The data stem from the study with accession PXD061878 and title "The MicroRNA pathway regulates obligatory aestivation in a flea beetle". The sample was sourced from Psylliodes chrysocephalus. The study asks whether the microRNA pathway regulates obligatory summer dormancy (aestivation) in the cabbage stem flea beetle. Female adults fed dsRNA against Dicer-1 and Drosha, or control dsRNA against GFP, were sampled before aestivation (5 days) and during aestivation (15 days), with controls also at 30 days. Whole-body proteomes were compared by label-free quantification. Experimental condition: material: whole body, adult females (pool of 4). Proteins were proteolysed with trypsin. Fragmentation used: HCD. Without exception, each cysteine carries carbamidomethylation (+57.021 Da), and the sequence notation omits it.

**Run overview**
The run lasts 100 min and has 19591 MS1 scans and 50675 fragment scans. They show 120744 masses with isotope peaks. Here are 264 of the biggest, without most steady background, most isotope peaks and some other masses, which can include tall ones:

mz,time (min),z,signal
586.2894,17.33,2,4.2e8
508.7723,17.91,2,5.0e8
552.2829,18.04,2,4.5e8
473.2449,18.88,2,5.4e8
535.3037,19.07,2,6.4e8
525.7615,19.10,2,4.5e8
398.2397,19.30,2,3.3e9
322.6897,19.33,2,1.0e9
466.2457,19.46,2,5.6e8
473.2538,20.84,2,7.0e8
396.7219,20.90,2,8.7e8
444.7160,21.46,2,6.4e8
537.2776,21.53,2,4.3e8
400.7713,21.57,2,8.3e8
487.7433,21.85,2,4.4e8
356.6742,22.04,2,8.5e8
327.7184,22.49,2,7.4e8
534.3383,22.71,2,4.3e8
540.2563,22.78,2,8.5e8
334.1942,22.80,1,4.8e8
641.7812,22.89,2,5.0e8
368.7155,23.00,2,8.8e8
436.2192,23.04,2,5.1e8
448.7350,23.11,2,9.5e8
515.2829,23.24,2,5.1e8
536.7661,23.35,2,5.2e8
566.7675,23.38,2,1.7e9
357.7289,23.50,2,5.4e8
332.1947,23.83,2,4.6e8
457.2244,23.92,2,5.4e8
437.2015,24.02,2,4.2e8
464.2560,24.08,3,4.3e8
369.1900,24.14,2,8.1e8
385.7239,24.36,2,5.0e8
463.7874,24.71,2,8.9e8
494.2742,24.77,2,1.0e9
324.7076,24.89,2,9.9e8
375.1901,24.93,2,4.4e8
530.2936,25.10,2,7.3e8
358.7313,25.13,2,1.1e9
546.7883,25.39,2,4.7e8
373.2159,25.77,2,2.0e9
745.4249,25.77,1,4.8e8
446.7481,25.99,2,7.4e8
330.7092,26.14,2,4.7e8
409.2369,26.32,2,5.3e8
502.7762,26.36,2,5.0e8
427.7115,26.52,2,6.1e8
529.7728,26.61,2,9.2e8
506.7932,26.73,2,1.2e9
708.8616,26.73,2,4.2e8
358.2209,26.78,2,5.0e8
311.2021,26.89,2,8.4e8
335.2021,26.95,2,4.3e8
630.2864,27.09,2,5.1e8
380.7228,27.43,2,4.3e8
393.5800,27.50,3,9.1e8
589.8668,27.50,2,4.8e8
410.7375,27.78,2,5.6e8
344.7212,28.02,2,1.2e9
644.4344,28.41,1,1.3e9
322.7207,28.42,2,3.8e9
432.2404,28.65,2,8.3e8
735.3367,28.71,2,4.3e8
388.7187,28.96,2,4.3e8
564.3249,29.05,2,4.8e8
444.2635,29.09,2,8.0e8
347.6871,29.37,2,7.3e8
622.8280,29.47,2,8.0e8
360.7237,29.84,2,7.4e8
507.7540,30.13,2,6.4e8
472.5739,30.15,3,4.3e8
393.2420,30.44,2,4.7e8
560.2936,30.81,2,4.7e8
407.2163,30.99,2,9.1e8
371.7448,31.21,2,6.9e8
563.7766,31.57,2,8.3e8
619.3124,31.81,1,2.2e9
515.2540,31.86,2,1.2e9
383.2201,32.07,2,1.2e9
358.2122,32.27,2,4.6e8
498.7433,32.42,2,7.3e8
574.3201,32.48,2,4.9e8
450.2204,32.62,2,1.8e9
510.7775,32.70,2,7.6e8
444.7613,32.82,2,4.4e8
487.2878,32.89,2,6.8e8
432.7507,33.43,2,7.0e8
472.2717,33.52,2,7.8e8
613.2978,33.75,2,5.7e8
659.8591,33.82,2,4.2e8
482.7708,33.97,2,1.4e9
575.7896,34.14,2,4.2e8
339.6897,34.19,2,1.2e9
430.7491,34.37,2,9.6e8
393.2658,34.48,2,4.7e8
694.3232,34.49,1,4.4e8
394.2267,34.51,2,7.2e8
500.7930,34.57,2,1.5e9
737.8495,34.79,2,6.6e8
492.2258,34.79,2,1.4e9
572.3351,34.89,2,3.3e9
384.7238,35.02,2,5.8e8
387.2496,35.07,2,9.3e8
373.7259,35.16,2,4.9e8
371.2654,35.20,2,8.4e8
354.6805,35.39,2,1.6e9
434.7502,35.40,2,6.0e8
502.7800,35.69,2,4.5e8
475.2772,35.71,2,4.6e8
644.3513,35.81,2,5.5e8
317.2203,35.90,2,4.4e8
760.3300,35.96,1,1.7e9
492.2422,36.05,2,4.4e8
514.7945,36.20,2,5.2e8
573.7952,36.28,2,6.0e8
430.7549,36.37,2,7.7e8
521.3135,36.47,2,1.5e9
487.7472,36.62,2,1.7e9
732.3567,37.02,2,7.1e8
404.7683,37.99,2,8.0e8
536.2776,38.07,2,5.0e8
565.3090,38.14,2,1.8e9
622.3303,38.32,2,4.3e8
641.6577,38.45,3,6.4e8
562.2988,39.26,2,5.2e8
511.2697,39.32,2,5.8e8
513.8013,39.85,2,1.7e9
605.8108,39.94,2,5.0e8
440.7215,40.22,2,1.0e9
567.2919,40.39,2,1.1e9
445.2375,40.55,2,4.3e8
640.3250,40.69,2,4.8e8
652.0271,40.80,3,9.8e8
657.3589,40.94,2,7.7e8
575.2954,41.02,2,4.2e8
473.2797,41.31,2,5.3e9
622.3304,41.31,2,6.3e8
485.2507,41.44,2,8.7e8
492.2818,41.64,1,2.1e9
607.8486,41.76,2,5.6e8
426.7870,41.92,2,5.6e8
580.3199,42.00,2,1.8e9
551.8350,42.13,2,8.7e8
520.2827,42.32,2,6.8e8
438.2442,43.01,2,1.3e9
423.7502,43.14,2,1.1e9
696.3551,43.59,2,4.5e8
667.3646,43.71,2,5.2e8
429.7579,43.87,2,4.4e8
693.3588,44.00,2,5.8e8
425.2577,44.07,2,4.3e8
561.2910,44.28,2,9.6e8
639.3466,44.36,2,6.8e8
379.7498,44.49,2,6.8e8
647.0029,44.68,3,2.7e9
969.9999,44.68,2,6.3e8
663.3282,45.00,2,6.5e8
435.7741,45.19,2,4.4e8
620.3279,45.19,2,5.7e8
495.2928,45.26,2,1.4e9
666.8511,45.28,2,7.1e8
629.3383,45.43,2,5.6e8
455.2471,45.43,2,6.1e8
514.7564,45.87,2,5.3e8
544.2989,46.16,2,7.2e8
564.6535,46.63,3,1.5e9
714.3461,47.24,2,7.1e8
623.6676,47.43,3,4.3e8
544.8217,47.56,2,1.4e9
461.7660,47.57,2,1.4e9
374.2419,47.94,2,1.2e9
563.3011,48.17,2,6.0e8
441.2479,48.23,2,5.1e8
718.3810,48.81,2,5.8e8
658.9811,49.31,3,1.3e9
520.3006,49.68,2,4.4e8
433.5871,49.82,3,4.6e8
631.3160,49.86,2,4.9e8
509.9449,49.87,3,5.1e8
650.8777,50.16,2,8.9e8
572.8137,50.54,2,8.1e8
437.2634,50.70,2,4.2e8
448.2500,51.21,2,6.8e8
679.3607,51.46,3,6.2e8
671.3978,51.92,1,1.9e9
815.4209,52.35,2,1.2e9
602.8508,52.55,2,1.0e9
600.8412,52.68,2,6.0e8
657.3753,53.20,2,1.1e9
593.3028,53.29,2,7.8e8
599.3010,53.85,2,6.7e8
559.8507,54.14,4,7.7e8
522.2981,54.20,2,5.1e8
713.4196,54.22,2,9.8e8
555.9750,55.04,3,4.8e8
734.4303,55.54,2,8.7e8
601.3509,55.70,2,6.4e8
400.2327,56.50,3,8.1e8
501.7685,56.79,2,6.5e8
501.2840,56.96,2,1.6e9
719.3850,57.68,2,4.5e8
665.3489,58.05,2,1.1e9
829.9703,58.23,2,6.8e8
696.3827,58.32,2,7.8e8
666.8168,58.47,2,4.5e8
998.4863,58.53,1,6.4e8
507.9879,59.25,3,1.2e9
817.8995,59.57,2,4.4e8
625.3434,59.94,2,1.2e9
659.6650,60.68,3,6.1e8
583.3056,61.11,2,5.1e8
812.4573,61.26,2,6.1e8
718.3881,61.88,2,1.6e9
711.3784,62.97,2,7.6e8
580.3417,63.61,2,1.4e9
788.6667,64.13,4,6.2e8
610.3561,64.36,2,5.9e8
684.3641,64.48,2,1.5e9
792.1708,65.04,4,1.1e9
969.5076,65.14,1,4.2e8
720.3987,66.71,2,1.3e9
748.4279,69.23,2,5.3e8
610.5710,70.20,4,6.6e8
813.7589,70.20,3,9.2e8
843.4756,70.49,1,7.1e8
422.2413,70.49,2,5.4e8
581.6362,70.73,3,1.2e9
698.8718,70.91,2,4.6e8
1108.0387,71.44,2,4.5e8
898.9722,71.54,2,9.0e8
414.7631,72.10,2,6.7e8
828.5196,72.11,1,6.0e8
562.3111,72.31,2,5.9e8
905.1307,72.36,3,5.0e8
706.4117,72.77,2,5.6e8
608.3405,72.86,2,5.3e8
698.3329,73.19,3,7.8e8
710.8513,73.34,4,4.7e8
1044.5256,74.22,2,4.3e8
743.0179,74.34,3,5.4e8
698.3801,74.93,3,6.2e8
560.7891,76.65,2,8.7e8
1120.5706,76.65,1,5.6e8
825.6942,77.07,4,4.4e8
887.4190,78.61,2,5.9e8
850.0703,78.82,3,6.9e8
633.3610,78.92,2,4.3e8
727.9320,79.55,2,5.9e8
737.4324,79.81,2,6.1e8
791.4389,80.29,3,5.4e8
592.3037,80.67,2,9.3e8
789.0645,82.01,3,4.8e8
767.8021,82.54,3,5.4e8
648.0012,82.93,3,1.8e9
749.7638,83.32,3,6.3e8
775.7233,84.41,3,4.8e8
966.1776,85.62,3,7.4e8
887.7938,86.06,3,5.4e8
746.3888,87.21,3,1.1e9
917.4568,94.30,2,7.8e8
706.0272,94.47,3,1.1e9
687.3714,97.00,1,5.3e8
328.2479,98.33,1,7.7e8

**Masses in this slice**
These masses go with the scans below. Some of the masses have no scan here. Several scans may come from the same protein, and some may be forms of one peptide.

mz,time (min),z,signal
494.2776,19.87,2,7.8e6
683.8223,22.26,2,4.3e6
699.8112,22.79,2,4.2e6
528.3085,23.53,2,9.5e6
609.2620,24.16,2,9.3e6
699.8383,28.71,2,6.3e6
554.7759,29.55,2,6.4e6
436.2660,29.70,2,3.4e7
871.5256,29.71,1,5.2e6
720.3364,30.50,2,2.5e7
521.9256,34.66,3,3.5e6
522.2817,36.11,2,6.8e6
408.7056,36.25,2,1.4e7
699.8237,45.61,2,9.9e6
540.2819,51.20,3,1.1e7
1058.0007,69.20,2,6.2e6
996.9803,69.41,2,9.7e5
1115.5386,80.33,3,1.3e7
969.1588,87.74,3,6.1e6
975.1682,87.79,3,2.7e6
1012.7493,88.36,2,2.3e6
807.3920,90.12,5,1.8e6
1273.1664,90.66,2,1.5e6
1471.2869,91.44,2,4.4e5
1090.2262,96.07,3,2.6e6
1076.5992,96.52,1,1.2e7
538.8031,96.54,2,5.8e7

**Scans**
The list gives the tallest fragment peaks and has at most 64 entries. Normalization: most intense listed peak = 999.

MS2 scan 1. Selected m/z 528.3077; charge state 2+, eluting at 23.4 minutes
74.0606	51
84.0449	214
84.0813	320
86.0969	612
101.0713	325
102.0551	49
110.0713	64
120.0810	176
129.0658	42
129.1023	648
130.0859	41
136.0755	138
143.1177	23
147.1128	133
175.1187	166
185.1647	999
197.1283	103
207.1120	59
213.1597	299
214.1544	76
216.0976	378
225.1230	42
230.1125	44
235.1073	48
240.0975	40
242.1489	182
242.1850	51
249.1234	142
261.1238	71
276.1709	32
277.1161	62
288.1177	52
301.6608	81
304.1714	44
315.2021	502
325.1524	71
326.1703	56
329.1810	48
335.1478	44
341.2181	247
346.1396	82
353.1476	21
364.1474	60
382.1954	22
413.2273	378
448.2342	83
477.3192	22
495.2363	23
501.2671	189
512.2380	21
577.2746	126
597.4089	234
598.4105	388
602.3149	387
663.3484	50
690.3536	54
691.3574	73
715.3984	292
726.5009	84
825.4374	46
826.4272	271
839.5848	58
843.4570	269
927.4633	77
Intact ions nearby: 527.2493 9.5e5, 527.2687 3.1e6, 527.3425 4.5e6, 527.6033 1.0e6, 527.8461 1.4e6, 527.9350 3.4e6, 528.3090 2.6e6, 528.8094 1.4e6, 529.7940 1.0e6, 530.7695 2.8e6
Fragment annotation: 147.1128 y1 | 315.2021 y3 | 501.2671 y5 | 602.3149 y6 | 301.6608 y6(2+) | 715.3984 y7 | 843.4570 y8 | 213.1597 b2 | 341.2181 b3 | 129.1023 y1-H2O | 130.0859 y1-NH3 | 826.4272 y8-NH3 | 413.2273 y8-H2O(2+) | 185.1647 a2 | 214.1544 int(IQ-CO) | 242.1489 int(IQ) | 288.1177 int(TGE) | 74.0606 immonium T | 84.0449 immonium E-H2O | 84.0813 immonium K-NH3 | 86.0969 immonium L/I | 101.0713 immonium Q | 102.0551 immonium E
Top candidate: VIQITGEPAK
Probability correct: 99%

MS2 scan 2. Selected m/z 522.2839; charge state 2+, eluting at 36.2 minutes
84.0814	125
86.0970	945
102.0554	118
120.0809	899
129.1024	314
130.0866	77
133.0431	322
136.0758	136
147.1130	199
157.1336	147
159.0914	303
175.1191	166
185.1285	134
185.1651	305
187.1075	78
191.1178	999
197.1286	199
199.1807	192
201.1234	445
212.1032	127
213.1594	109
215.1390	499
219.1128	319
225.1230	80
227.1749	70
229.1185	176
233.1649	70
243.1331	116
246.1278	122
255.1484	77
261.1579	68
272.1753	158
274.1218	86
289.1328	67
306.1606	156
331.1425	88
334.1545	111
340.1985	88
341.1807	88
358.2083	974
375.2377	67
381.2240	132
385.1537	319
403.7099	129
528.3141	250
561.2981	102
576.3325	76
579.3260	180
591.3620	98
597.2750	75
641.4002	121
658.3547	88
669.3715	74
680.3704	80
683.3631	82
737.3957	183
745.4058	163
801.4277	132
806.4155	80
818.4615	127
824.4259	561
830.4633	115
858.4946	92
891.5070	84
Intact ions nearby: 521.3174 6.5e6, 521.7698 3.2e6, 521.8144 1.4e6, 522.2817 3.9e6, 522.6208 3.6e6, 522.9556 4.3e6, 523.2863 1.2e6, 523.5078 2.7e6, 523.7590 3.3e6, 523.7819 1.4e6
Fragment annotation: 147.1130 y1 | 261.1579 y2 | 358.2083 y3 | 528.3141 y5 | 641.4002 y6 | 801.4277 y7 | 243.1331 b2 | 129.1024 y1-H2O | 130.0866 y1-NH3 | 340.1985 y3-H2O | 341.1807 y3-NH3 | 225.1230 b2-H2O | 385.1537 b3-H2O | 102.0554 a1 | 215.1390 a2 | 331.1425 int(CLG) | 84.0814 immonium K-NH3 | 86.0970 immonium L/I | 133.0431 immonium C(cam)
Top candidate: EICLGIPNK
Probability correct: 99%
Probably co-isolated: AFSGTGFSLR, 2+, precursor 521.77. Ions: 175.1191 y1 | 219.1128 b2 | 375.2377 y3 | 579.3260 y5 | 680.3704 y6 | 737.3957 y7 | 824.4259 y8

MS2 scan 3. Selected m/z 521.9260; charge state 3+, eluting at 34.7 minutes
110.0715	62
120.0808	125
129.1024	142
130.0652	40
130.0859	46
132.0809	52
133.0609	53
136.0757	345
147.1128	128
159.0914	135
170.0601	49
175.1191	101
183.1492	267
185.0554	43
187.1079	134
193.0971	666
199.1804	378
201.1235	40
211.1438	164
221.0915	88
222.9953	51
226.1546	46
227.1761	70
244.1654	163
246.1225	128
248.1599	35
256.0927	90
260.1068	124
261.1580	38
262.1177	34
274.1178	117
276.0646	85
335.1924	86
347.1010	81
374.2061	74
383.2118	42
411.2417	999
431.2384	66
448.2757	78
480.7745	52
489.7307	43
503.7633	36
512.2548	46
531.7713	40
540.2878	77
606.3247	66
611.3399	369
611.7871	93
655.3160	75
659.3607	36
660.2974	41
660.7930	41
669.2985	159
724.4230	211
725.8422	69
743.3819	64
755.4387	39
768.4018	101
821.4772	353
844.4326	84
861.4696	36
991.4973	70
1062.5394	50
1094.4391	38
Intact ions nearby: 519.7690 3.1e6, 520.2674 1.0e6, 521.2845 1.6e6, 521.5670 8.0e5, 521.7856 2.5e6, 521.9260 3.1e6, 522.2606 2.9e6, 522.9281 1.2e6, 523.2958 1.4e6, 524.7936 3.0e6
Fragment annotation: 147.1128 y1 | 244.1654 y2 | 606.3247 y5 | 743.3819 y6 | 844.4326 y7 | 991.4973 y8 | 1062.5394 y9 | 531.7713 y9(2+) | 611.7871 y10(2+) | 669.2985 y11(2+) | 725.8422 y12(2+) | 227.1761 b2 | 129.1024 y1-H2O | 130.0859 y1-NH3 | 226.1546 y2-H2O | 660.2974 y11-H2O(2+) | 199.1804 a2 | 347.1010 int(DCA) | 110.0715 immonium H | 120.0808 immonium F | 660.7930 y11-H2O(2+)+i
Top candidate: IIDCAFTHTFNPK
Probability correct: 99%

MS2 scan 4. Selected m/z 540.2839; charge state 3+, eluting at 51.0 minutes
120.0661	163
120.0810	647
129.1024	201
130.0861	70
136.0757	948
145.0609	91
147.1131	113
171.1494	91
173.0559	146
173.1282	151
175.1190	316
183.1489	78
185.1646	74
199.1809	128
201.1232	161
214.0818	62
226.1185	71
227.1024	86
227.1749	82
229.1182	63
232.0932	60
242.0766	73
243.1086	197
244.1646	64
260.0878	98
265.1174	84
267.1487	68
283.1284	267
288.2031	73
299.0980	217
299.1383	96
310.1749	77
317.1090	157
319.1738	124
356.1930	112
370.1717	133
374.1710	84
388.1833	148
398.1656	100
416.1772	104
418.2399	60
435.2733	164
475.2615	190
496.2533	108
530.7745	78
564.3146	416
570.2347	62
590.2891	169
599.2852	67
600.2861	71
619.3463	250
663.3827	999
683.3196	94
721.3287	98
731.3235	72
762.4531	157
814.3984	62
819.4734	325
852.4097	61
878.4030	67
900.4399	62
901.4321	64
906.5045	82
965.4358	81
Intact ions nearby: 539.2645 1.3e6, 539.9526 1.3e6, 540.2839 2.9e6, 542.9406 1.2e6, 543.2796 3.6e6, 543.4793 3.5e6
Fragment annotation: 175.1190 y1 | 319.1738 y3 | 418.2399 y4 | 475.2615 y5 | 590.2891 y6 | 721.3287 y7 | 171.1494 a2
Top candidate: VVNQLLTEMDGVSGR picked at isotope +1
Probability correct: 90%

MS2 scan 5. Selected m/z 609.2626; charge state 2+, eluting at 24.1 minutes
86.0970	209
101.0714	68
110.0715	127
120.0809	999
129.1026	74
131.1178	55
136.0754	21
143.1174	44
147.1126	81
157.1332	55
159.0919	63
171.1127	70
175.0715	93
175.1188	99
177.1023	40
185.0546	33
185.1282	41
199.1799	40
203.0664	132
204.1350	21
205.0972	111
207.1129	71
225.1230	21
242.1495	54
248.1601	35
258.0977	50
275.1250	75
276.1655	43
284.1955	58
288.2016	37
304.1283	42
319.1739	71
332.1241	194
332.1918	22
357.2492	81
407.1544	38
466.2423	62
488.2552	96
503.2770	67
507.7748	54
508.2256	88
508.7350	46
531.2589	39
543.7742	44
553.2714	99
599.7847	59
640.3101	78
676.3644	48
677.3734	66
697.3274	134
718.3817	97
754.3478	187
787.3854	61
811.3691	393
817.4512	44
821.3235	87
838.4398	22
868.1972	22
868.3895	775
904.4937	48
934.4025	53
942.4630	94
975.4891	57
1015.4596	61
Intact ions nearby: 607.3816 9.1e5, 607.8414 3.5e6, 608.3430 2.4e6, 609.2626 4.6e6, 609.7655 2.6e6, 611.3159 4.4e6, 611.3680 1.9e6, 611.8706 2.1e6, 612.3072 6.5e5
Fragment annotation: 175.1188 y1 | 319.1739 y3 | 466.2423 y4 | 553.2714 y5 | 640.3101 y6 | 697.3274 y7 | 754.3478 y8 | 811.3691 y9 | 868.3895 y10 | 1015.4596 y11 | 203.0664 b2 | 407.1544 b4 | 185.0546 b2-H2O | 332.1241 b3-H2O | 175.0715 a2 | 177.1023 int(FG-CO) | 205.0972 int(FG) | 120.0809 immonium F
Top candidate: DSFGGGGSSFGSR
Probability correct: 99%

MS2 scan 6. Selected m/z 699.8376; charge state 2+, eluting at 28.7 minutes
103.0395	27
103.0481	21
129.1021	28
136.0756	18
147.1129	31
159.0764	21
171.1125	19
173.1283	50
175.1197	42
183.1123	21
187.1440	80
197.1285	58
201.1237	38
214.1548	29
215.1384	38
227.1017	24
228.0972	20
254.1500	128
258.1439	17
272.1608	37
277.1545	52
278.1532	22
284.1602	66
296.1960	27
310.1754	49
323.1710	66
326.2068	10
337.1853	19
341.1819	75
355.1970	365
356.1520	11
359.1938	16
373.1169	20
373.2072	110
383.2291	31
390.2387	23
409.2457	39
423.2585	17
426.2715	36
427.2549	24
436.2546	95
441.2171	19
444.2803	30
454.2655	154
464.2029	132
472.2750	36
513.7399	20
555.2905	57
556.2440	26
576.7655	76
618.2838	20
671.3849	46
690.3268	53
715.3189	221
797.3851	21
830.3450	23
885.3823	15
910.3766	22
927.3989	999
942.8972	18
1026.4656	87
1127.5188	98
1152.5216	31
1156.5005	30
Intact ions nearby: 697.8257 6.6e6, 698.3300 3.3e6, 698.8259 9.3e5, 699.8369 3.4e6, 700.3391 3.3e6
Fragment annotation: 175.1197 y1 | 555.2905 y5 | 715.3189 y6 | 830.3450 y7 | 927.3989 y8 | 464.2029 y8(2+) | 1026.4656 y9 | 513.7399 y9(2+) | 1127.5188 y10 | 159.0764 b2 | 272.1608 b3 | 373.2072 b4 | 472.2750 b5 | 910.3766 y8-NH3 | 254.1500 b3-H2O | 355.1970 b4-H2O | 454.2655 b5-H2O | 444.2803 a5 | 173.1283 int(SI-CO) | 183.1123 int(SI-H2O) | 187.1440 int(IT-CO) | 197.1285 int(VP) | 201.1237 int(SI) | 215.1384 int(IT) | 227.1017 int(PE) | 373.1169 int(PDC)
Top candidate: ASITVPDCPGPER
Probability correct: 99%

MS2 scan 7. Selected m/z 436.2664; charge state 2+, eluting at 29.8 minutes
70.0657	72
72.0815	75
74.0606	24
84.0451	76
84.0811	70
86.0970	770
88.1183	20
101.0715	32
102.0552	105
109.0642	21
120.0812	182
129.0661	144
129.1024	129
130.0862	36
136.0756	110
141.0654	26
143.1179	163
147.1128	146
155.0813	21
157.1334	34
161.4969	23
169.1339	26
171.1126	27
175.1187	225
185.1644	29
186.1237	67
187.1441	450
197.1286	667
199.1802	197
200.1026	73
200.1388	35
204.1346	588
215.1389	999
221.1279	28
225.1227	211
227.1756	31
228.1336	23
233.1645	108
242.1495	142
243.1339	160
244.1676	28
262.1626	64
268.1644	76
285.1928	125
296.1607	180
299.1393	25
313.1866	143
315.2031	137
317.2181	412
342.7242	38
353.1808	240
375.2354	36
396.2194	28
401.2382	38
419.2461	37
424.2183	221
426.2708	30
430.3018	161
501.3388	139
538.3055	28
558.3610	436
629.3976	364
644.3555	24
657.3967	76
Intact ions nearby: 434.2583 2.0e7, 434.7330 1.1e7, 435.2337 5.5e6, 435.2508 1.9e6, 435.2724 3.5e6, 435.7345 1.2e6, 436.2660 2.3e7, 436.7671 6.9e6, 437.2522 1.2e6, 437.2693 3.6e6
Fragment annotation: 147.1128 y1 | 204.1346 y2 | 317.2181 y3 | 430.3018 y4 | 501.3388 y5 | 558.3610 y6 | 629.3976 y7 | 315.2031 y7(2+) | 243.1339 b2 | 129.1024 y1-H2O | 130.0862 y1-NH3 | 186.1237 y2-H2O | 225.1227 b2-H2O | 296.1607 b3-H2O | 353.1808 b4-H2O | 424.2183 b5-H2O | 102.0552 a1 | 215.1389 a2 | 101.0715 int(AG-CO) | 129.0661 int(AG) | 143.1179 int(IG-CO) | 171.1126 int(IG) | 199.1802 int(II-CO) | 200.1026 int(AGA) | 227.1756 int(II) | 242.1495 int(LAG) | 313.1866 int(LAGA) | 84.0451 immonium E-H2O | 84.0811 immonium K-NH3 | 86.0970 immonium L/I
Top candidate: ELAGAIIGK
Probability correct: 99%

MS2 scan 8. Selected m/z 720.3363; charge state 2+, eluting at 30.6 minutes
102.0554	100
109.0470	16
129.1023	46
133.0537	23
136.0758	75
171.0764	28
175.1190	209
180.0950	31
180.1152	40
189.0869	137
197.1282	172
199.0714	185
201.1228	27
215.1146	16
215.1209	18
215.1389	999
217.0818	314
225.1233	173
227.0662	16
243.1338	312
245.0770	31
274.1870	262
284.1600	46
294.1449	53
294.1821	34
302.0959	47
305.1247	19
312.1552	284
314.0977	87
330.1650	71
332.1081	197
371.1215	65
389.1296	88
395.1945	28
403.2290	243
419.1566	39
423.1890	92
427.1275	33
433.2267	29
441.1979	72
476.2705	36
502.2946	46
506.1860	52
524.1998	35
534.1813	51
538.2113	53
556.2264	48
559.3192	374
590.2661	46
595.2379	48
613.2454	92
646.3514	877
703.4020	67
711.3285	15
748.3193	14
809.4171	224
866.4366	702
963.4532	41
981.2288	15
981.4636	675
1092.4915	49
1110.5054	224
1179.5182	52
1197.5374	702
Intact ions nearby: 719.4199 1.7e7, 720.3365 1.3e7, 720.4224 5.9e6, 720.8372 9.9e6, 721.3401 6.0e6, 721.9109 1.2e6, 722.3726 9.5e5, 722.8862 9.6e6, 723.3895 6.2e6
Fragment annotation: 175.1190 y1 | 274.1870 y2 | 403.2290 y3 | 502.2946 y4 | 559.3192 y5 | 646.3514 y6 | 809.4171 y7 | 866.4366 y8 | 981.4636 y9 | 1110.5054 y10 | 1197.5374 y11 | 243.1338 b2 | 330.1650 b3 | 963.4532 y9-H2O | 1092.4915 y10-H2O | 1179.5182 y11-H2O | 590.2661 y11-H2O(2+) | 225.1233 b2-H2O | 312.1552 b3-H2O | 441.1979 b4-H2O | 556.2264 b5-H2O | 613.2454 b6-H2O | 102.0554 a1 | 215.1389 a2 | 711.3285 parent-H2O(2+) | 189.0869 int(SE-CO) | 199.0714 int(SE-H2O) | 201.1228 int(LS) | 217.0818 int(SE) | 227.0662 int(ED-H2O) | 245.0770 int(ED) | 302.0959 int(EDG) | 314.0977 int(SED-H2O) | 332.1081 int(SED) | 389.1296 int(SEDG) | 136.0758 immonium Y
Top candidate: ELSEDGYSGVEVR
Probability correct: 99%

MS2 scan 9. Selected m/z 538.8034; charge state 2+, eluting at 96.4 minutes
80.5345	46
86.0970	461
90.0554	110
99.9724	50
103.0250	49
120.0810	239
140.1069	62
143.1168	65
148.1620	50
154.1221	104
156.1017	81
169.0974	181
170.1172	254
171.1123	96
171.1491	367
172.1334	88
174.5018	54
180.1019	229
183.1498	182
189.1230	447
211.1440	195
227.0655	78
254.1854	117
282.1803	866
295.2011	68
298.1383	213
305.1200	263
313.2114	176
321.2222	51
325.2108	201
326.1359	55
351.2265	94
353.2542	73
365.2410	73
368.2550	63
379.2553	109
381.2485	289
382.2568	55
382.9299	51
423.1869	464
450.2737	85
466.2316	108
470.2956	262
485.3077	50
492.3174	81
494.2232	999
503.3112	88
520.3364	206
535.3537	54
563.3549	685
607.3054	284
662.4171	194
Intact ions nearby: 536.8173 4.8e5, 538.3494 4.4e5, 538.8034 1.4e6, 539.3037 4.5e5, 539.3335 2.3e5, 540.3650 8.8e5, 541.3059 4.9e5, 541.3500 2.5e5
Fragment annotation: 90.0554 y1 | 189.1230 y2 | 470.2956 y5 | 227.0655 b2 | 326.1359 b3 | 423.1869 b4 | 494.2232 b5 | 607.3054 b6 | 171.1123 y2-H2O | 298.1383 a3 | 466.2316 a5 | 282.1803 int(PAI) | 381.2485 int(VPAI) | 492.3174 int(PAIPI) | 563.3549 int(PAIPIA) | 86.0970 immonium L/I
Top candidate: (pyro)-QDVPAIPIAVA
Probability correct: 99%

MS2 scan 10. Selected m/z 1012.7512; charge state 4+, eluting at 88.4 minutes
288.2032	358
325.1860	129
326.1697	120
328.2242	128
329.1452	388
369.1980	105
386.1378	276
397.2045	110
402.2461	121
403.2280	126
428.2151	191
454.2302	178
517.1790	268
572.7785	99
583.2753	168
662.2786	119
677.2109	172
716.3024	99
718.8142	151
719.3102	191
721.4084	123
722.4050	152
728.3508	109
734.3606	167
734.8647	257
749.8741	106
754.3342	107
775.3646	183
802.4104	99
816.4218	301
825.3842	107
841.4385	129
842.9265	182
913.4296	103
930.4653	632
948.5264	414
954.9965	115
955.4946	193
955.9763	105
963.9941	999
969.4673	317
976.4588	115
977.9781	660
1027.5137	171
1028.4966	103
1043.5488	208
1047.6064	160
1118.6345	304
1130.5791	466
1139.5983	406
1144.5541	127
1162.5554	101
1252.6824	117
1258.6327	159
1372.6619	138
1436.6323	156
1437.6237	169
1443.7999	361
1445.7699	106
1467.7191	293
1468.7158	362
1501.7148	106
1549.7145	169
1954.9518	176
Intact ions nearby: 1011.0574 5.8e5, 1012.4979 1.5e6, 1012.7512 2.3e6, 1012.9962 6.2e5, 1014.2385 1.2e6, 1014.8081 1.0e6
Fragment annotation: 288.2032 y2 | 403.2280 y3 | 816.4218 y7 | 930.4653 y8 | 1043.5488 y9 | 1130.5791 y10 | 1258.6327 y12 | 1501.7148 y14 | 1954.9518 y18 | 977.9781 y18(2+) | 1027.5137 y19(2+) | 328.2242 b3 | 913.4296 y8-NH3 | 969.4673 y18-NH3(2+) | 325.1860 int(PNL) | 329.1452 int(VND) | 428.2151 int(VNDV) | 454.2302 int(PNLE) | 583.2753 int(PNLEE)
Top candidate: LLTLSSDM(ox)DSVCNIVNDVVPNLEENGASINGNELDLR picked at isotope +2
Probability correct: 65%
Runners-up: LLTLSSDMDSVCNIVNDVVP(ox)NLEENGASINGNELDLR picked at isotope +2 (5%); LLTLSSDM(ox)DSVCN(deam)IVNDVVPNLEENGASINGNELDLR picked at isotope +1 (5%); LLTLSSDM(ox)DSVCNIVN(deam)DVVPNLEENGASINGNELDLR picked at isotope +1 (5%)

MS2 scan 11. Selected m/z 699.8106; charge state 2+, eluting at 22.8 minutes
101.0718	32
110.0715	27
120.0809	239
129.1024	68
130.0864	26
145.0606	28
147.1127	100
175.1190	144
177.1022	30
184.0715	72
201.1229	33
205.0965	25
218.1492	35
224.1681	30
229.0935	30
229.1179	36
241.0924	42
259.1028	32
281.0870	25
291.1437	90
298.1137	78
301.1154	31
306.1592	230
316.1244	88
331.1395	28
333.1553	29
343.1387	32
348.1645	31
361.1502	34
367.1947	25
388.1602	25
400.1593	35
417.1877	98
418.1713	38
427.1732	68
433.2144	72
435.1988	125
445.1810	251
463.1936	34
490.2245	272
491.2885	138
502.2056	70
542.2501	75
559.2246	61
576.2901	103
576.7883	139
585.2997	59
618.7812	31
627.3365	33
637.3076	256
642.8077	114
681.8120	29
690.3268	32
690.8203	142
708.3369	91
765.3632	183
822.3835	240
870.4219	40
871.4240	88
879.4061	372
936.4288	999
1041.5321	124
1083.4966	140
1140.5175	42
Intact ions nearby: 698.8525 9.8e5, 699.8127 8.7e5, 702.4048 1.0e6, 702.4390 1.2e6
Fragment annotation: 175.1190 y1 | 433.2144 y4 | 637.3076 y6 | 708.3369 y7 | 765.3632 y8 | 822.3835 y9 | 879.4061 y10 | 936.4288 y11 | 1083.4966 y12 | 542.2501 y12(2+) | 1140.5175 y13 | 145.0606 b2 | 259.1028 b4 | 316.1244 b5 | 463.1936 b6 | 690.3268 y7-H2O | 618.7812 y15-H2O(2+) | 184.0715 b3-H2O | 241.0924 b4-H2O | 298.1137 b5-H2O | 445.1810 b6-H2O | 502.2056 b7-H2O | 559.2246 b8-H2O | 435.1988 a6 | 177.1022 int(GF-CO) | 205.0965 int(GF) | 229.0935 int(GGGG) | 333.1553 int(GGAF) | 120.0809 immonium F
Top candidate: GSGGGFGGGGAFGGSNR
Probability correct: 99%

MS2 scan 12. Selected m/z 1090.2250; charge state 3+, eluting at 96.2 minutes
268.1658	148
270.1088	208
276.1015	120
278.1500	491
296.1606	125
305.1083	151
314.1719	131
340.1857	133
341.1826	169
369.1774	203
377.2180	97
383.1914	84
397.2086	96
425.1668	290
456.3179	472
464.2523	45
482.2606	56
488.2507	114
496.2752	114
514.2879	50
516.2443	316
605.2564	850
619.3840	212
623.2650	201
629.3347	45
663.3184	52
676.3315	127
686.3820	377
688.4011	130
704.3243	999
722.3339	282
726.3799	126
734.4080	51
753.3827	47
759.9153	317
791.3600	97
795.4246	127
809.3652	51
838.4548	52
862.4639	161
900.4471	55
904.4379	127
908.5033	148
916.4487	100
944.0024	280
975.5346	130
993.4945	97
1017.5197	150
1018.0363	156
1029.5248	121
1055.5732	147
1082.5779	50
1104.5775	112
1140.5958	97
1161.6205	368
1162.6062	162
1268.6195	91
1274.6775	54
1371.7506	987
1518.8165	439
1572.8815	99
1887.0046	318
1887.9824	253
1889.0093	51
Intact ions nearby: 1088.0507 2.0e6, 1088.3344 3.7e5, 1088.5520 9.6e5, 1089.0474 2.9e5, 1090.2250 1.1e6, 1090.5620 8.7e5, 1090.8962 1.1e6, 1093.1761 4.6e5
Fragment annotation: 456.3179 y4 | 619.3840 y5 | 734.4080 y6 | 862.4639 y7 | 975.5346 y8 | 1104.5775 y9 | 1161.6205 y10 | 1274.6775 y11 | 1371.7506 y12 | 686.3820 y12(2+) | 1518.8165 y13 | 759.9153 y13(2+) | 1887.0046 y17 | 944.0024 y17(2+) | 1017.5197 y18(2+) | 425.1668 b4 | 623.2650 b6 | 722.3339 b7 | 809.3652 b8 | 993.4945 b10 | 629.3347 y11-NH3(2+) | 605.2564 b6-H2O | 704.3243 b7-H2O | 791.3600 b8-H2O | 904.4379 b9-H2O | 268.1658 int(PIG) | 270.1088 int(PDG) | 278.1500 int(PPT-H2O) | 296.1606 int(PPT) | 314.1719 int(IAE) | 369.1774 int(PDGV) | 397.2086 int(PIGE) | 482.2606 int(PPTVS) | 516.2443 int(PDGVF)
Top candidate: (pyro)-QTDPPTVSIAELFPDGVFPIGEIQDYPLVK
Probability correct: 99%

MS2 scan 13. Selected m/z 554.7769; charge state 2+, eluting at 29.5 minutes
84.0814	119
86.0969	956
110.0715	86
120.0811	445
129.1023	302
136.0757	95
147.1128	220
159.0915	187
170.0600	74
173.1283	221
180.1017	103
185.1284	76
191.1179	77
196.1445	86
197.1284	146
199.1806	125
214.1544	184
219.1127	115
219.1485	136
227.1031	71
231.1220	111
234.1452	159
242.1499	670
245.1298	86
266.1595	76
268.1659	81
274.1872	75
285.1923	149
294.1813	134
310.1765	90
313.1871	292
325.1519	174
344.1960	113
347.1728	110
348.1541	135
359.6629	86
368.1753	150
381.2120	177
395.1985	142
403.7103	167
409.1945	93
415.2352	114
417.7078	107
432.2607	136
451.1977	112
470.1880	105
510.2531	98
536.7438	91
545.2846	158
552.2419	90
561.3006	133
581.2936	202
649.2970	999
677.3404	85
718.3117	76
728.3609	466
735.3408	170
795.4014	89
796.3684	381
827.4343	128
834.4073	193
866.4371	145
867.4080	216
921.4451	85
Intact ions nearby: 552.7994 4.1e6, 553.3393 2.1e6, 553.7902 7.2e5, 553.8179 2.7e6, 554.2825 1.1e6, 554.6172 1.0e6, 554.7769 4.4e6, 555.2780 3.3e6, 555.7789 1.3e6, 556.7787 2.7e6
Fragment annotation: 147.1128 y1 | 234.1452 y2 | 451.1977 y4 | 552.2419 y5 | 649.2970 y6 | 325.1519 y6(2+) | 796.3684 y7 | 867.4080 y8 | 242.1499 b3 | 313.1871 b4 | 129.1023 y1-H2O | 510.2531 y10-H2O(2+) | 214.1544 a3 | 285.1923 a4 | 185.1284 int(LA) | 191.1179 int(AF-CO) | 219.1127 int(AF) | 245.1298 int(FP) | 84.0814 immonium K-NH3 | 86.0969 immonium L/I | 120.0811 immonium F
Top candidate: AGLAFPTGCSK
Probability correct: 99%

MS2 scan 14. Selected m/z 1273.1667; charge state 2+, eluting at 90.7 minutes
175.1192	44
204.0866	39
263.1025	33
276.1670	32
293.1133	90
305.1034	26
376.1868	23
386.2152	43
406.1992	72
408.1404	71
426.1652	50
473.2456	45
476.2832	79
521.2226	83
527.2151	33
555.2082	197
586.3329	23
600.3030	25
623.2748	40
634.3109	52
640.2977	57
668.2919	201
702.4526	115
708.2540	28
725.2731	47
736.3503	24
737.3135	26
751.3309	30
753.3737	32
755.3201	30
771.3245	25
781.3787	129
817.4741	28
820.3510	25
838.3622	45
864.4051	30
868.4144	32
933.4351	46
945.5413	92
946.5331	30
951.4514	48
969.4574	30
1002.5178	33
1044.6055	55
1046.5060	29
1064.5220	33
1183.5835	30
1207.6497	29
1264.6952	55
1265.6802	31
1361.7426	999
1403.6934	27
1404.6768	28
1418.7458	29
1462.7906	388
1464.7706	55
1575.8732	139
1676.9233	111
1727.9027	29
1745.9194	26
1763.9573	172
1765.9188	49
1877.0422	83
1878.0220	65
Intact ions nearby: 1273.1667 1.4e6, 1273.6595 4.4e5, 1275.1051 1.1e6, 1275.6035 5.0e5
Fragment annotation: 175.1192 y1 | 276.1670 y2 | 476.2832 y4 | 702.4526 y6 | 817.4741 y7 | 945.5413 y9 | 1044.6055 y10 | 1264.6952 y12 | 1361.7426 y13 | 1462.7906 y14 | 1575.8732 y15 | 1676.9233 y16 | 1763.9573 y17 | 1877.0422 y18 | 263.1025 b2 | 426.1652 b3 | 555.2082 b4 | 668.2919 b5 | 781.3787 b6 | 868.4144 b7 | 969.4574 b8 | 1183.5835 b10 | 951.4514 b8-H2O | 1064.5220 b9-H2O | 527.2151 a4 | 640.2977 a5 | 293.1133 int(YE) | 406.1992 int(YEI) | 408.1404 int(DYE) | 521.2226 int(DYEI)
Top candidate: FDYEILSTLTPGYVGADLISLTR picked at isotope +1
Probability correct: 99%

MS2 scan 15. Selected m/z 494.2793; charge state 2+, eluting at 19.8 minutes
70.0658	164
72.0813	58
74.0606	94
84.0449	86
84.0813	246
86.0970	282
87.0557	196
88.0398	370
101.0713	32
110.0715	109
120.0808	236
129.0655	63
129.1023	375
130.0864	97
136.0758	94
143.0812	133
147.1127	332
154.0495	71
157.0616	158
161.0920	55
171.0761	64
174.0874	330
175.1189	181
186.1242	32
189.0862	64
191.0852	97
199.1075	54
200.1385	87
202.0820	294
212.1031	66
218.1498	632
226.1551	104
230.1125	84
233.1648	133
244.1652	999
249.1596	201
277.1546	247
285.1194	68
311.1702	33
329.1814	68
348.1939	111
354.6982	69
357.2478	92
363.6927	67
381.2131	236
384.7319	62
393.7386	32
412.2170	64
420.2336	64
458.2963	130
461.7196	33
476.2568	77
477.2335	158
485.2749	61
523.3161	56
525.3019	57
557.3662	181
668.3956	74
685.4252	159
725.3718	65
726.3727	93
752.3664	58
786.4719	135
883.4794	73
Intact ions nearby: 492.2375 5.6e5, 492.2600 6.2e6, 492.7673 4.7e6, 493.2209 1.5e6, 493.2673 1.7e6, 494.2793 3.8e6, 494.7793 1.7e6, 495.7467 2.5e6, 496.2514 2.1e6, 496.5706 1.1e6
Fragment annotation: 147.1127 y1 | 244.1652 y2 | 357.2478 y3 | 458.2963 y4 | 557.3662 y5 | 685.4252 y6 | 786.4719 y7 | 393.7386 y7(2+) | 202.0820 b2 | 129.1023 y1-H2O | 130.0864 y1-NH3 | 226.1551 y2-H2O | 668.3956 y6-NH3 | 384.7319 y7-H2O(2+) | 285.1194 b3-H2O | 726.3727 b7-H2O | 87.0557 a1 | 174.0874 a2 | 485.2749 parent-H2O(2+) | 161.0920 int(ST-CO) | 171.0761 int(ST-H2O) | 189.0862 int(ST) | 212.1031 int(TQ-H2O) | 230.1125 int(TQ) | 311.1702 int(TQV-H2O) | 329.1814 int(TQV) | 70.0658 immonium P | 72.0813 immonium V | 74.0606 immonium T | 84.0449 immonium Q-NH3 | 84.0813 immonium K-NH3 | 86.0970 immonium L/I | 101.0713 immonium Q
Top candidate: NSTQVTIPK
Probability correct: 99%

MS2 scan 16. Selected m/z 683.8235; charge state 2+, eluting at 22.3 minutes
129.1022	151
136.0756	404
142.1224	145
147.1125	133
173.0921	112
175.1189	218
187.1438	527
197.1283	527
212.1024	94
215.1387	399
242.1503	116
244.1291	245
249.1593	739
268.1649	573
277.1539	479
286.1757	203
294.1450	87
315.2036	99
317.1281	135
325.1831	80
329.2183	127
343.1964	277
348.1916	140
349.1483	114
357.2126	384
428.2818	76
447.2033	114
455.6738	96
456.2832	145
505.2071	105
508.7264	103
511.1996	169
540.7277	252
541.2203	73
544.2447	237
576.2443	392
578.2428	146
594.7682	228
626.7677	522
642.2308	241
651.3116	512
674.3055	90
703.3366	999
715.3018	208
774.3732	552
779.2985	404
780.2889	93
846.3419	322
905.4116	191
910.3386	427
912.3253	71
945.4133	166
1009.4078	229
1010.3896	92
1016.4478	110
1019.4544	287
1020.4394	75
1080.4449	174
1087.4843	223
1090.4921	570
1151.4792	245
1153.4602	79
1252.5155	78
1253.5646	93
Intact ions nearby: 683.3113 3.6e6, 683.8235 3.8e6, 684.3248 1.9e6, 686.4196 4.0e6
Fragment annotation: 175.1189 y1 | 703.3366 y6 | 774.3732 y7 | 905.4116 y8 | 1019.4544 y9 | 1090.4921 y10 | 1253.5646 y11 | 277.1539 b2 | 348.1916 b3 | 576.2443 b5-NH3 | 249.1593 a2 | 317.1281 int(ANM) | 349.1483 int(YAN) | 136.0756 immonium Y
Top candidate: IYANMAPQSTDR
Probability correct: 99%

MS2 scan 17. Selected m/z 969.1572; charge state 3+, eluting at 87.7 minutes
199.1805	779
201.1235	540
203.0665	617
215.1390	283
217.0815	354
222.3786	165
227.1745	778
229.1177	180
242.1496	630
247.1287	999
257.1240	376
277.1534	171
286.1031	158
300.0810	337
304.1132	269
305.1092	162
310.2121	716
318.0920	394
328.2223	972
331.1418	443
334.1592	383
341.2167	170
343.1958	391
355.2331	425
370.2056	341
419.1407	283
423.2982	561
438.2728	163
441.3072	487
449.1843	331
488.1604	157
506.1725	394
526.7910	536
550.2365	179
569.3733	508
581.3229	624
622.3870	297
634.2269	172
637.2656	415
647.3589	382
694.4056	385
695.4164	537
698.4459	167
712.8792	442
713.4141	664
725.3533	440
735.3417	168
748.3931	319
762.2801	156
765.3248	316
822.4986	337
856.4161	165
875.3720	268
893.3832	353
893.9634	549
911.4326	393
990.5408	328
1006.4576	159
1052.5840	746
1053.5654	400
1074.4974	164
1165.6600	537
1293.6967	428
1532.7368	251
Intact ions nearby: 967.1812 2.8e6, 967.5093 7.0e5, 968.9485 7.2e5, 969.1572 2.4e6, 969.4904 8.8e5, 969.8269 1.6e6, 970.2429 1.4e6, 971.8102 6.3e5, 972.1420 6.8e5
Fragment annotation: 247.1287 y2 | 334.1592 y3 | 449.1843 y4 | 550.2365 y5 | 637.2656 y6 | 765.3248 y7 | 893.3832 y8 | 1006.4576 y9 | 227.1745 b2 | 328.2223 b3 | 441.3072 b4 | 569.3733 b5 | 713.4141 b7 | 1052.5840 b10 | 1165.6600 b11 | 1293.6967 b12 | 229.1177 y2-H2O | 875.3720 y8-H2O | 310.2121 b3-H2O | 423.2982 b4-H2O | 695.4164 b7-H2O | 199.1805 a2 | 203.0665 int(DS) | 215.1390 int(IT) | 217.0815 int(TD) | 242.1496 int(IQ) | 257.1240 int(QQ) | 277.1534 int(YL) | 286.1031 int(STD-H2O) | 300.0810 int(DSD-H2O) | 304.1132 int(STD) | 318.0920 int(DSD) | 331.1418 int(QMA) | 343.1958 int(TIQ) | 355.2331 int(LLQ) | 370.2056 int(QIQ) | 419.1407 int(TDSD)
Top candidate: IITIQGSPNQIQMAQYLLQQSTDSDL
Probability correct: 99%

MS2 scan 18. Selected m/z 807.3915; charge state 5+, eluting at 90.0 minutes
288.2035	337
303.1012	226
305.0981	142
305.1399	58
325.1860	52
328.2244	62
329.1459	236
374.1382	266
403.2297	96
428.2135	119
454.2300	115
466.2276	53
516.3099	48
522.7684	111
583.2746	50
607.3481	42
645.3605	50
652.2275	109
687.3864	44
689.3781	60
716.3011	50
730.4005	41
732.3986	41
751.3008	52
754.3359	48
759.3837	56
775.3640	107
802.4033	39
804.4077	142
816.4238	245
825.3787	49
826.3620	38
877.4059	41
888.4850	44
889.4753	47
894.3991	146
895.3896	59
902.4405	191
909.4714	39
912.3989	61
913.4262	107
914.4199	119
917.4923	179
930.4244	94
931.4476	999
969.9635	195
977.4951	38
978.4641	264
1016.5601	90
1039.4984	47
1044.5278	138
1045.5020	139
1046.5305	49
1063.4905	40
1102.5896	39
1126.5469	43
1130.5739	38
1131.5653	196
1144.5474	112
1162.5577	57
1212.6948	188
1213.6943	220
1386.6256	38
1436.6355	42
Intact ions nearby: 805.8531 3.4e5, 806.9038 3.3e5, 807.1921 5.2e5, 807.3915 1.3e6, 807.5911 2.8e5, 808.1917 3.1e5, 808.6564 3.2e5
Fragment annotation: 288.2035 y2 | 403.2297 y3 | 516.3099 y4 | 645.3605 y5 | 816.4238 y7 | 931.4476 y8 | 466.2276 y8(2+) | 1044.5278 y9 | 522.7684 y9(2+) | 1131.5653 y10 | 978.4641 y18(2+) | 328.2244 b3 | 730.4005 b7 | 1063.4905 b10 | 1162.5577 b11 | 1436.6355 b13 | 913.4262 y8-H2O | 914.4199 y8-NH3 | 969.9635 y18-NH3(2+) | 1126.5469 y21-NH3(2+) | 1045.5020 b10-H2O | 1144.5474 b11-H2O | 325.1860 int(PNL) | 329.1459 int(VND) | 428.2135 int(VNDV) | 454.2300 int(PNLE) | 583.2746 int(PNLEE)
Top candidate: LLTLSSDMDSVCNIVNDVVPNLEENGASIN(deam)GNELDLR picked at isotope +2
Probability correct: 90%

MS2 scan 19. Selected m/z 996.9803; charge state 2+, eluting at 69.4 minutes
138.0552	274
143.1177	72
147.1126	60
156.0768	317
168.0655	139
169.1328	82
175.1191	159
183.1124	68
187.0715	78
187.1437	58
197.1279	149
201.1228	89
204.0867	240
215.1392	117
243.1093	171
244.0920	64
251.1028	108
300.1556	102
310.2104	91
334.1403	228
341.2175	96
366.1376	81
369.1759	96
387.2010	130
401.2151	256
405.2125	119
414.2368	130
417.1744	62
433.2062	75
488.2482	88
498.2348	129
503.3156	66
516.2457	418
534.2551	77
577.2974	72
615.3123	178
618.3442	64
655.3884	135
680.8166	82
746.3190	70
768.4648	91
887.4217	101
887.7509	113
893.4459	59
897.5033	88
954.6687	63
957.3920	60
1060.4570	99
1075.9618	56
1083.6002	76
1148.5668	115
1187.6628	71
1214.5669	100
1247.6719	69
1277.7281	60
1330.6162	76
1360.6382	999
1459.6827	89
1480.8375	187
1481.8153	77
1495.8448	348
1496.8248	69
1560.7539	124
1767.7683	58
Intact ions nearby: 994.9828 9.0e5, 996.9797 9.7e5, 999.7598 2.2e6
Fragment annotation: 147.1126 y1 | 503.3156 y5 | 618.3442 y6 | 1148.5668 y10 | 1360.6382 y12 | 680.8166 y12(2+) | 1459.6827 y13 | 1560.7539 y14 | 187.0715 b2 | 334.1403 b3 | 433.2062 b4 | 534.2551 b5 | 516.2457 b5-H2O | 615.3123 b6-H2O | 405.2125 a4
Top candidate: EGFVTVPDTNWEDVGSLK
Probability correct: 99%

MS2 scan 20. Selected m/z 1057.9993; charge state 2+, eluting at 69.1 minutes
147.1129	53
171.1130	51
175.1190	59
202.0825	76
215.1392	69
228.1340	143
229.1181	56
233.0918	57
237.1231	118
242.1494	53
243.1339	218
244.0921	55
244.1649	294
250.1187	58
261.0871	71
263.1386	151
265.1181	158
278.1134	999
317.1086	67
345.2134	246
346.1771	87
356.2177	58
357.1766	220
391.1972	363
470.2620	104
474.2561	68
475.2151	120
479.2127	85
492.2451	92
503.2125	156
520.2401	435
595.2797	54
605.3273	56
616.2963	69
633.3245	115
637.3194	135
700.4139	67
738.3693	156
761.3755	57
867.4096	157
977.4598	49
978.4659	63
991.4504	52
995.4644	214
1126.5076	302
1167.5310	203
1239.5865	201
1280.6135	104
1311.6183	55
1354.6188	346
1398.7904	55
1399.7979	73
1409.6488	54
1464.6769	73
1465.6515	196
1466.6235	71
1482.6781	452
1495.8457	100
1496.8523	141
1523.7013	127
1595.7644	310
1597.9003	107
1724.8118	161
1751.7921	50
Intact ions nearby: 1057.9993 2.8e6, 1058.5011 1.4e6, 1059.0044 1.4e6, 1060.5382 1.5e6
Fragment annotation: 175.1190 y1 | 595.2797 y4 | 1167.5310 y9 | 1280.6135 y10 | 1409.6488 y11 | 1523.7013 y12 | 1751.7921 y14 | 265.1181 b2 | 479.2127 b4 | 867.4096 y14-H2O(2+) | 346.1771 b3-H2O | 237.1231 a2
Top candidate: TYVDINEISDELQEQYR
Probability correct: 90%

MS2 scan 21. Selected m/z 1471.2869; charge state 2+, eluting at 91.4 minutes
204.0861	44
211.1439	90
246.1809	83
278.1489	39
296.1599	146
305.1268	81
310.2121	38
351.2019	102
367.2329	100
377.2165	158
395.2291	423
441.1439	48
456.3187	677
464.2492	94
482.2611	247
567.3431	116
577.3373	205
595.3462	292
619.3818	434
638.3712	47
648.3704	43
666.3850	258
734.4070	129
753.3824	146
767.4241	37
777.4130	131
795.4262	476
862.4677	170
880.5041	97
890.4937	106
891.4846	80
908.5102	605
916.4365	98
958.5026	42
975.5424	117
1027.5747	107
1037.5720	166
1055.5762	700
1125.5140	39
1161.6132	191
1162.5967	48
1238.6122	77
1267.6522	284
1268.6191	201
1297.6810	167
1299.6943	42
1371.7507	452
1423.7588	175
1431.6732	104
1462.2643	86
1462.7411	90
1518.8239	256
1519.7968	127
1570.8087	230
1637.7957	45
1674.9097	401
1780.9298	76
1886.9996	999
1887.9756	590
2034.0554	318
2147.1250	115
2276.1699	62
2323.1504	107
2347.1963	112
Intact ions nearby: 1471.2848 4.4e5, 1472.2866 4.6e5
Compared with scan 12, this peptide measures about 327.09 Da lighter. The peaks in common include that scan's y5, y6, y7, y8, y10, y12, y13 and y17. Moved by the same mass: scan 12's b7 to 395.2291 (b4 here), b8 to 482.2611 (b5 here), b10 to 666.3850 (b7 here).
Fragment annotation: 246.1809 y2 | 456.3187 y4 | 619.3818 y5 | 734.4070 y6 | 862.4677 y7 | 975.5424 y8 | 1161.6132 y10 | 1371.7507 y12 | 1518.8239 y13 | 1674.9097 y15 | 1886.9996 y17 | 2034.0554 y18 | 2147.1250 y19 | 2276.1699 y20 | 2347.1963 y21 | 296.1599 b3 | 395.2291 b4 | 482.2611 b5 | 595.3462 b6 | 666.3850 b7 | 795.4262 b8 | 908.5102 b9 | 1055.5762 b10 | 1267.6522 b12 | 1423.7588 b14 | 1570.8087 b15 | 1780.9298 b17 | 2323.1504 b22 | 278.1489 b3-H2O | 377.2165 b4-H2O | 464.2492 b5-H2O | 577.3373 b6-H2O | 648.3704 b7-H2O | 777.4130 b8-H2O | 890.4937 b9-H2O | 1037.5720 b10-H2O | 367.2329 a4 | 767.4241 a8 | 1027.5747 a10 | 1462.2643 parent-H2O(2+) | 211.1439 int(PI) | 310.2121 int(PLV)
Top candidate: PPTVSIAELFPDGVFPIGEIQDYPLVK
Probability correct: 99%

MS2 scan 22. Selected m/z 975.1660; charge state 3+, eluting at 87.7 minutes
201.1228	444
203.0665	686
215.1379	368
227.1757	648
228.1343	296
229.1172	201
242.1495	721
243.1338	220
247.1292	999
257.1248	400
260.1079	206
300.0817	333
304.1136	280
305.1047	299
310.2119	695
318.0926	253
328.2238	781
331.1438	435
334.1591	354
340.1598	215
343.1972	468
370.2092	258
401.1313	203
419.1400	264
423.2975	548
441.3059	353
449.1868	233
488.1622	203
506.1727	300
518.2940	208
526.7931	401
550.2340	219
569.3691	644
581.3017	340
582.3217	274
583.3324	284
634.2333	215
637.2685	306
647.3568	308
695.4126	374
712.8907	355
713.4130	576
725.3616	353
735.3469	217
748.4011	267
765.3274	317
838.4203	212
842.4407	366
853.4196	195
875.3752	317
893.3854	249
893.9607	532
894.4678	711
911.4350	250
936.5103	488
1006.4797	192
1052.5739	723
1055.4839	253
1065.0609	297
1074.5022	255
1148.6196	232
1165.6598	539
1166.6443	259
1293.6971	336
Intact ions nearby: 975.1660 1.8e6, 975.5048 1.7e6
Fragment annotation: 247.1292 y2 | 334.1591 y3 | 449.1868 y4 | 550.2340 y5 | 637.2685 y6 | 765.3274 y7 | 893.3854 y8 | 1006.4797 y9 | 227.1757 b2 | 328.2238 b3 | 441.3059 b4 | 569.3691 b5 | 713.4130 b7 | 1052.5739 b10 | 1165.6598 b11 | 229.1172 y2-H2O | 875.3752 y8-H2O | 310.2119 b3-H2O | 423.2975 b4-H2O | 695.4126 b7-H2O | 1148.6196 b11-NH3 | 203.0665 int(DS) | 215.1379 int(IT) | 242.1495 int(IQ) | 257.1248 int(QQ) | 300.0817 int(DSD-H2O) | 304.1136 int(STD) | 318.0926 int(DSD) | 340.1598 int(PNQ) | 343.1972 int(TIQ) | 370.2092 int(QIQ) | 419.1400 int(TDSD) | 518.2940 int(QYLL) | 581.3017 int(PNQIQ)
Top candidate: IITIQGSPNQIQM(ox)AQYLLQQSTDSDL picked at isotope +2
Probability correct: 90%

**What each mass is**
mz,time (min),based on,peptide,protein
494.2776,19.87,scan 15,NSTQVTIPK,K Homology domain-containing protein (A0A9P0GCQ7)
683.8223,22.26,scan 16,IYANMAPQSTDR,K Homology domain-containing protein (A0A9P0GCQ7)
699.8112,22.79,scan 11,GSGGGFGGGGAFGGSNR,K Homology domain-containing protein (A0A9P0GCQ7)
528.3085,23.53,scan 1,VIQITGEPAK,K Homology domain-containing protein (A0A9P0GCQ7)
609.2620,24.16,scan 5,DSFGGGGSSFGSR,K Homology domain-containing protein (A0A9P0GCQ7)
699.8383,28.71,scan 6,ASITVPDCPGPER,K Homology domain-containing protein (A0A9P0GCQ7)
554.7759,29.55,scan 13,AGLAFPTGCSK,Methionine aminopeptidase 2 (A0A9P0G9B6)
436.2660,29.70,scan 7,ELAGAIIGK,K Homology domain-containing protein (A0A9P0GCQ7)
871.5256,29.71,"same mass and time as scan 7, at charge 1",ELAGAIIGK,K Homology domain-containing protein (A0A9P0GCQ7)
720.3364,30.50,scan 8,ELSEDGYSGVEVR,40S ribosomal protein S3 (A0A9P0G4L9)
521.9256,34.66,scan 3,IIDCAFTHTFNPK,Methionine aminopeptidase 2 (A0A9P0G9B6)
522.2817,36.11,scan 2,EICLGIPNK,AAA+ ATPase domain-containing protein (A0A9P0CTB0)
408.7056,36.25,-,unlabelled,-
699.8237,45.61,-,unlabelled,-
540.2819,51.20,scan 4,VVNQLLTEMDGVSGR picked at isotope +1,AAA+ ATPase domain-containing protein (A0A9P0CTB0)
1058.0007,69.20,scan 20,TYVDINEISDELQEQYR,AAA+ ATPase domain-containing protein (A0A9P0CTB0)
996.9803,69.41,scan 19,EGFVTVPDTNWEDVGSLK,AAA+ ATPase domain-containing protein (A0A9P0CTB0)
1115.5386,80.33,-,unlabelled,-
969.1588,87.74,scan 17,IITIQGSPNQIQMAQYLLQQSTDSDL,K Homology domain-containing protein (A0A9P0GCQ7)
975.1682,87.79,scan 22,IITIQGSPNQIQM(ox)AQYLLQQSTDSDL picked at isotope +2,K Homology domain-containing protein (A0A9P0GCQ7)
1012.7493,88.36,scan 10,LLTLSSDM(ox)DSVCNIVNDVVPNLEENGASINGNELDLR picked at isotope +2 (modification uncertain),K Homology domain-containing protein (A0A9P0GCQ7)
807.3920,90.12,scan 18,LLTLSSDMDSVCNIVNDVVPNLEENGASIN(deam)GNELDLR picked at isotope +2,K Homology domain-containing protein (A0A9P0GCQ7)
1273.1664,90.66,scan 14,FDYEILSTLTPGYVGADLISLTR picked at isotope +1,AAA+ ATPase domain-containing protein (A0A9P0CTB0)
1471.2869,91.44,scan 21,PPTVSIAELFPDGVFPIGEIQDYPLVK,Methionine aminopeptidase 2 (A0A9P0G9B6)
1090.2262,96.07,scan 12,(pyro)-QTDPPTVSIAELFPDGVFPIGEIQDYPLVK,Methionine aminopeptidase 2 (A0A9P0G9B6)
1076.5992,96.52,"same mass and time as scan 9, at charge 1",(pyro)-QDVPAIPIAVA,40S ribosomal protein S3 (A0A9P0G4L9)
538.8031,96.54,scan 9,(pyro)-QDVPAIPIAVA,40S ribosomal protein S3 (A0A9P0G4L9)

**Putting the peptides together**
- Scans 1, 5, 6, 7, 10, 11, 15, 16, 17, 18 and 22: 9 peptides of K Homology domain-containing protein (PSYICH_LOCUS11688, A0A9P0GCQ7). These scans cover residues 60-109, 141-162, 262-278, 323-335, 388-405 and 434-459 of its 459 residues.
- Scans 2, 4, 14, 19 and 20: 5 peptides of AAA+ ATPase domain-containing protein (PSYICH_LOCUS7031, A0A9P0CTB0). These scans cover residues 24-40, 358-366, 386-408, 564-581 and 695-709 of its 861 residues.
- Scans 3, 12, 13 and 21: 4 peptides of Methionine aminopeptidase 2 (PSYICH_LOCUS2544, A0A9P0G9B6). These scans cover residues 101-130, 204-214 and 249-261 of its 467 residues.
- Scans 8 and 9: 2 peptides of 40S ribosomal protein S3 (PSYICH_LOCUS3492, A0A9P0G4L9). These scans cover residues 28-40 and 231-241 of its 241 residues.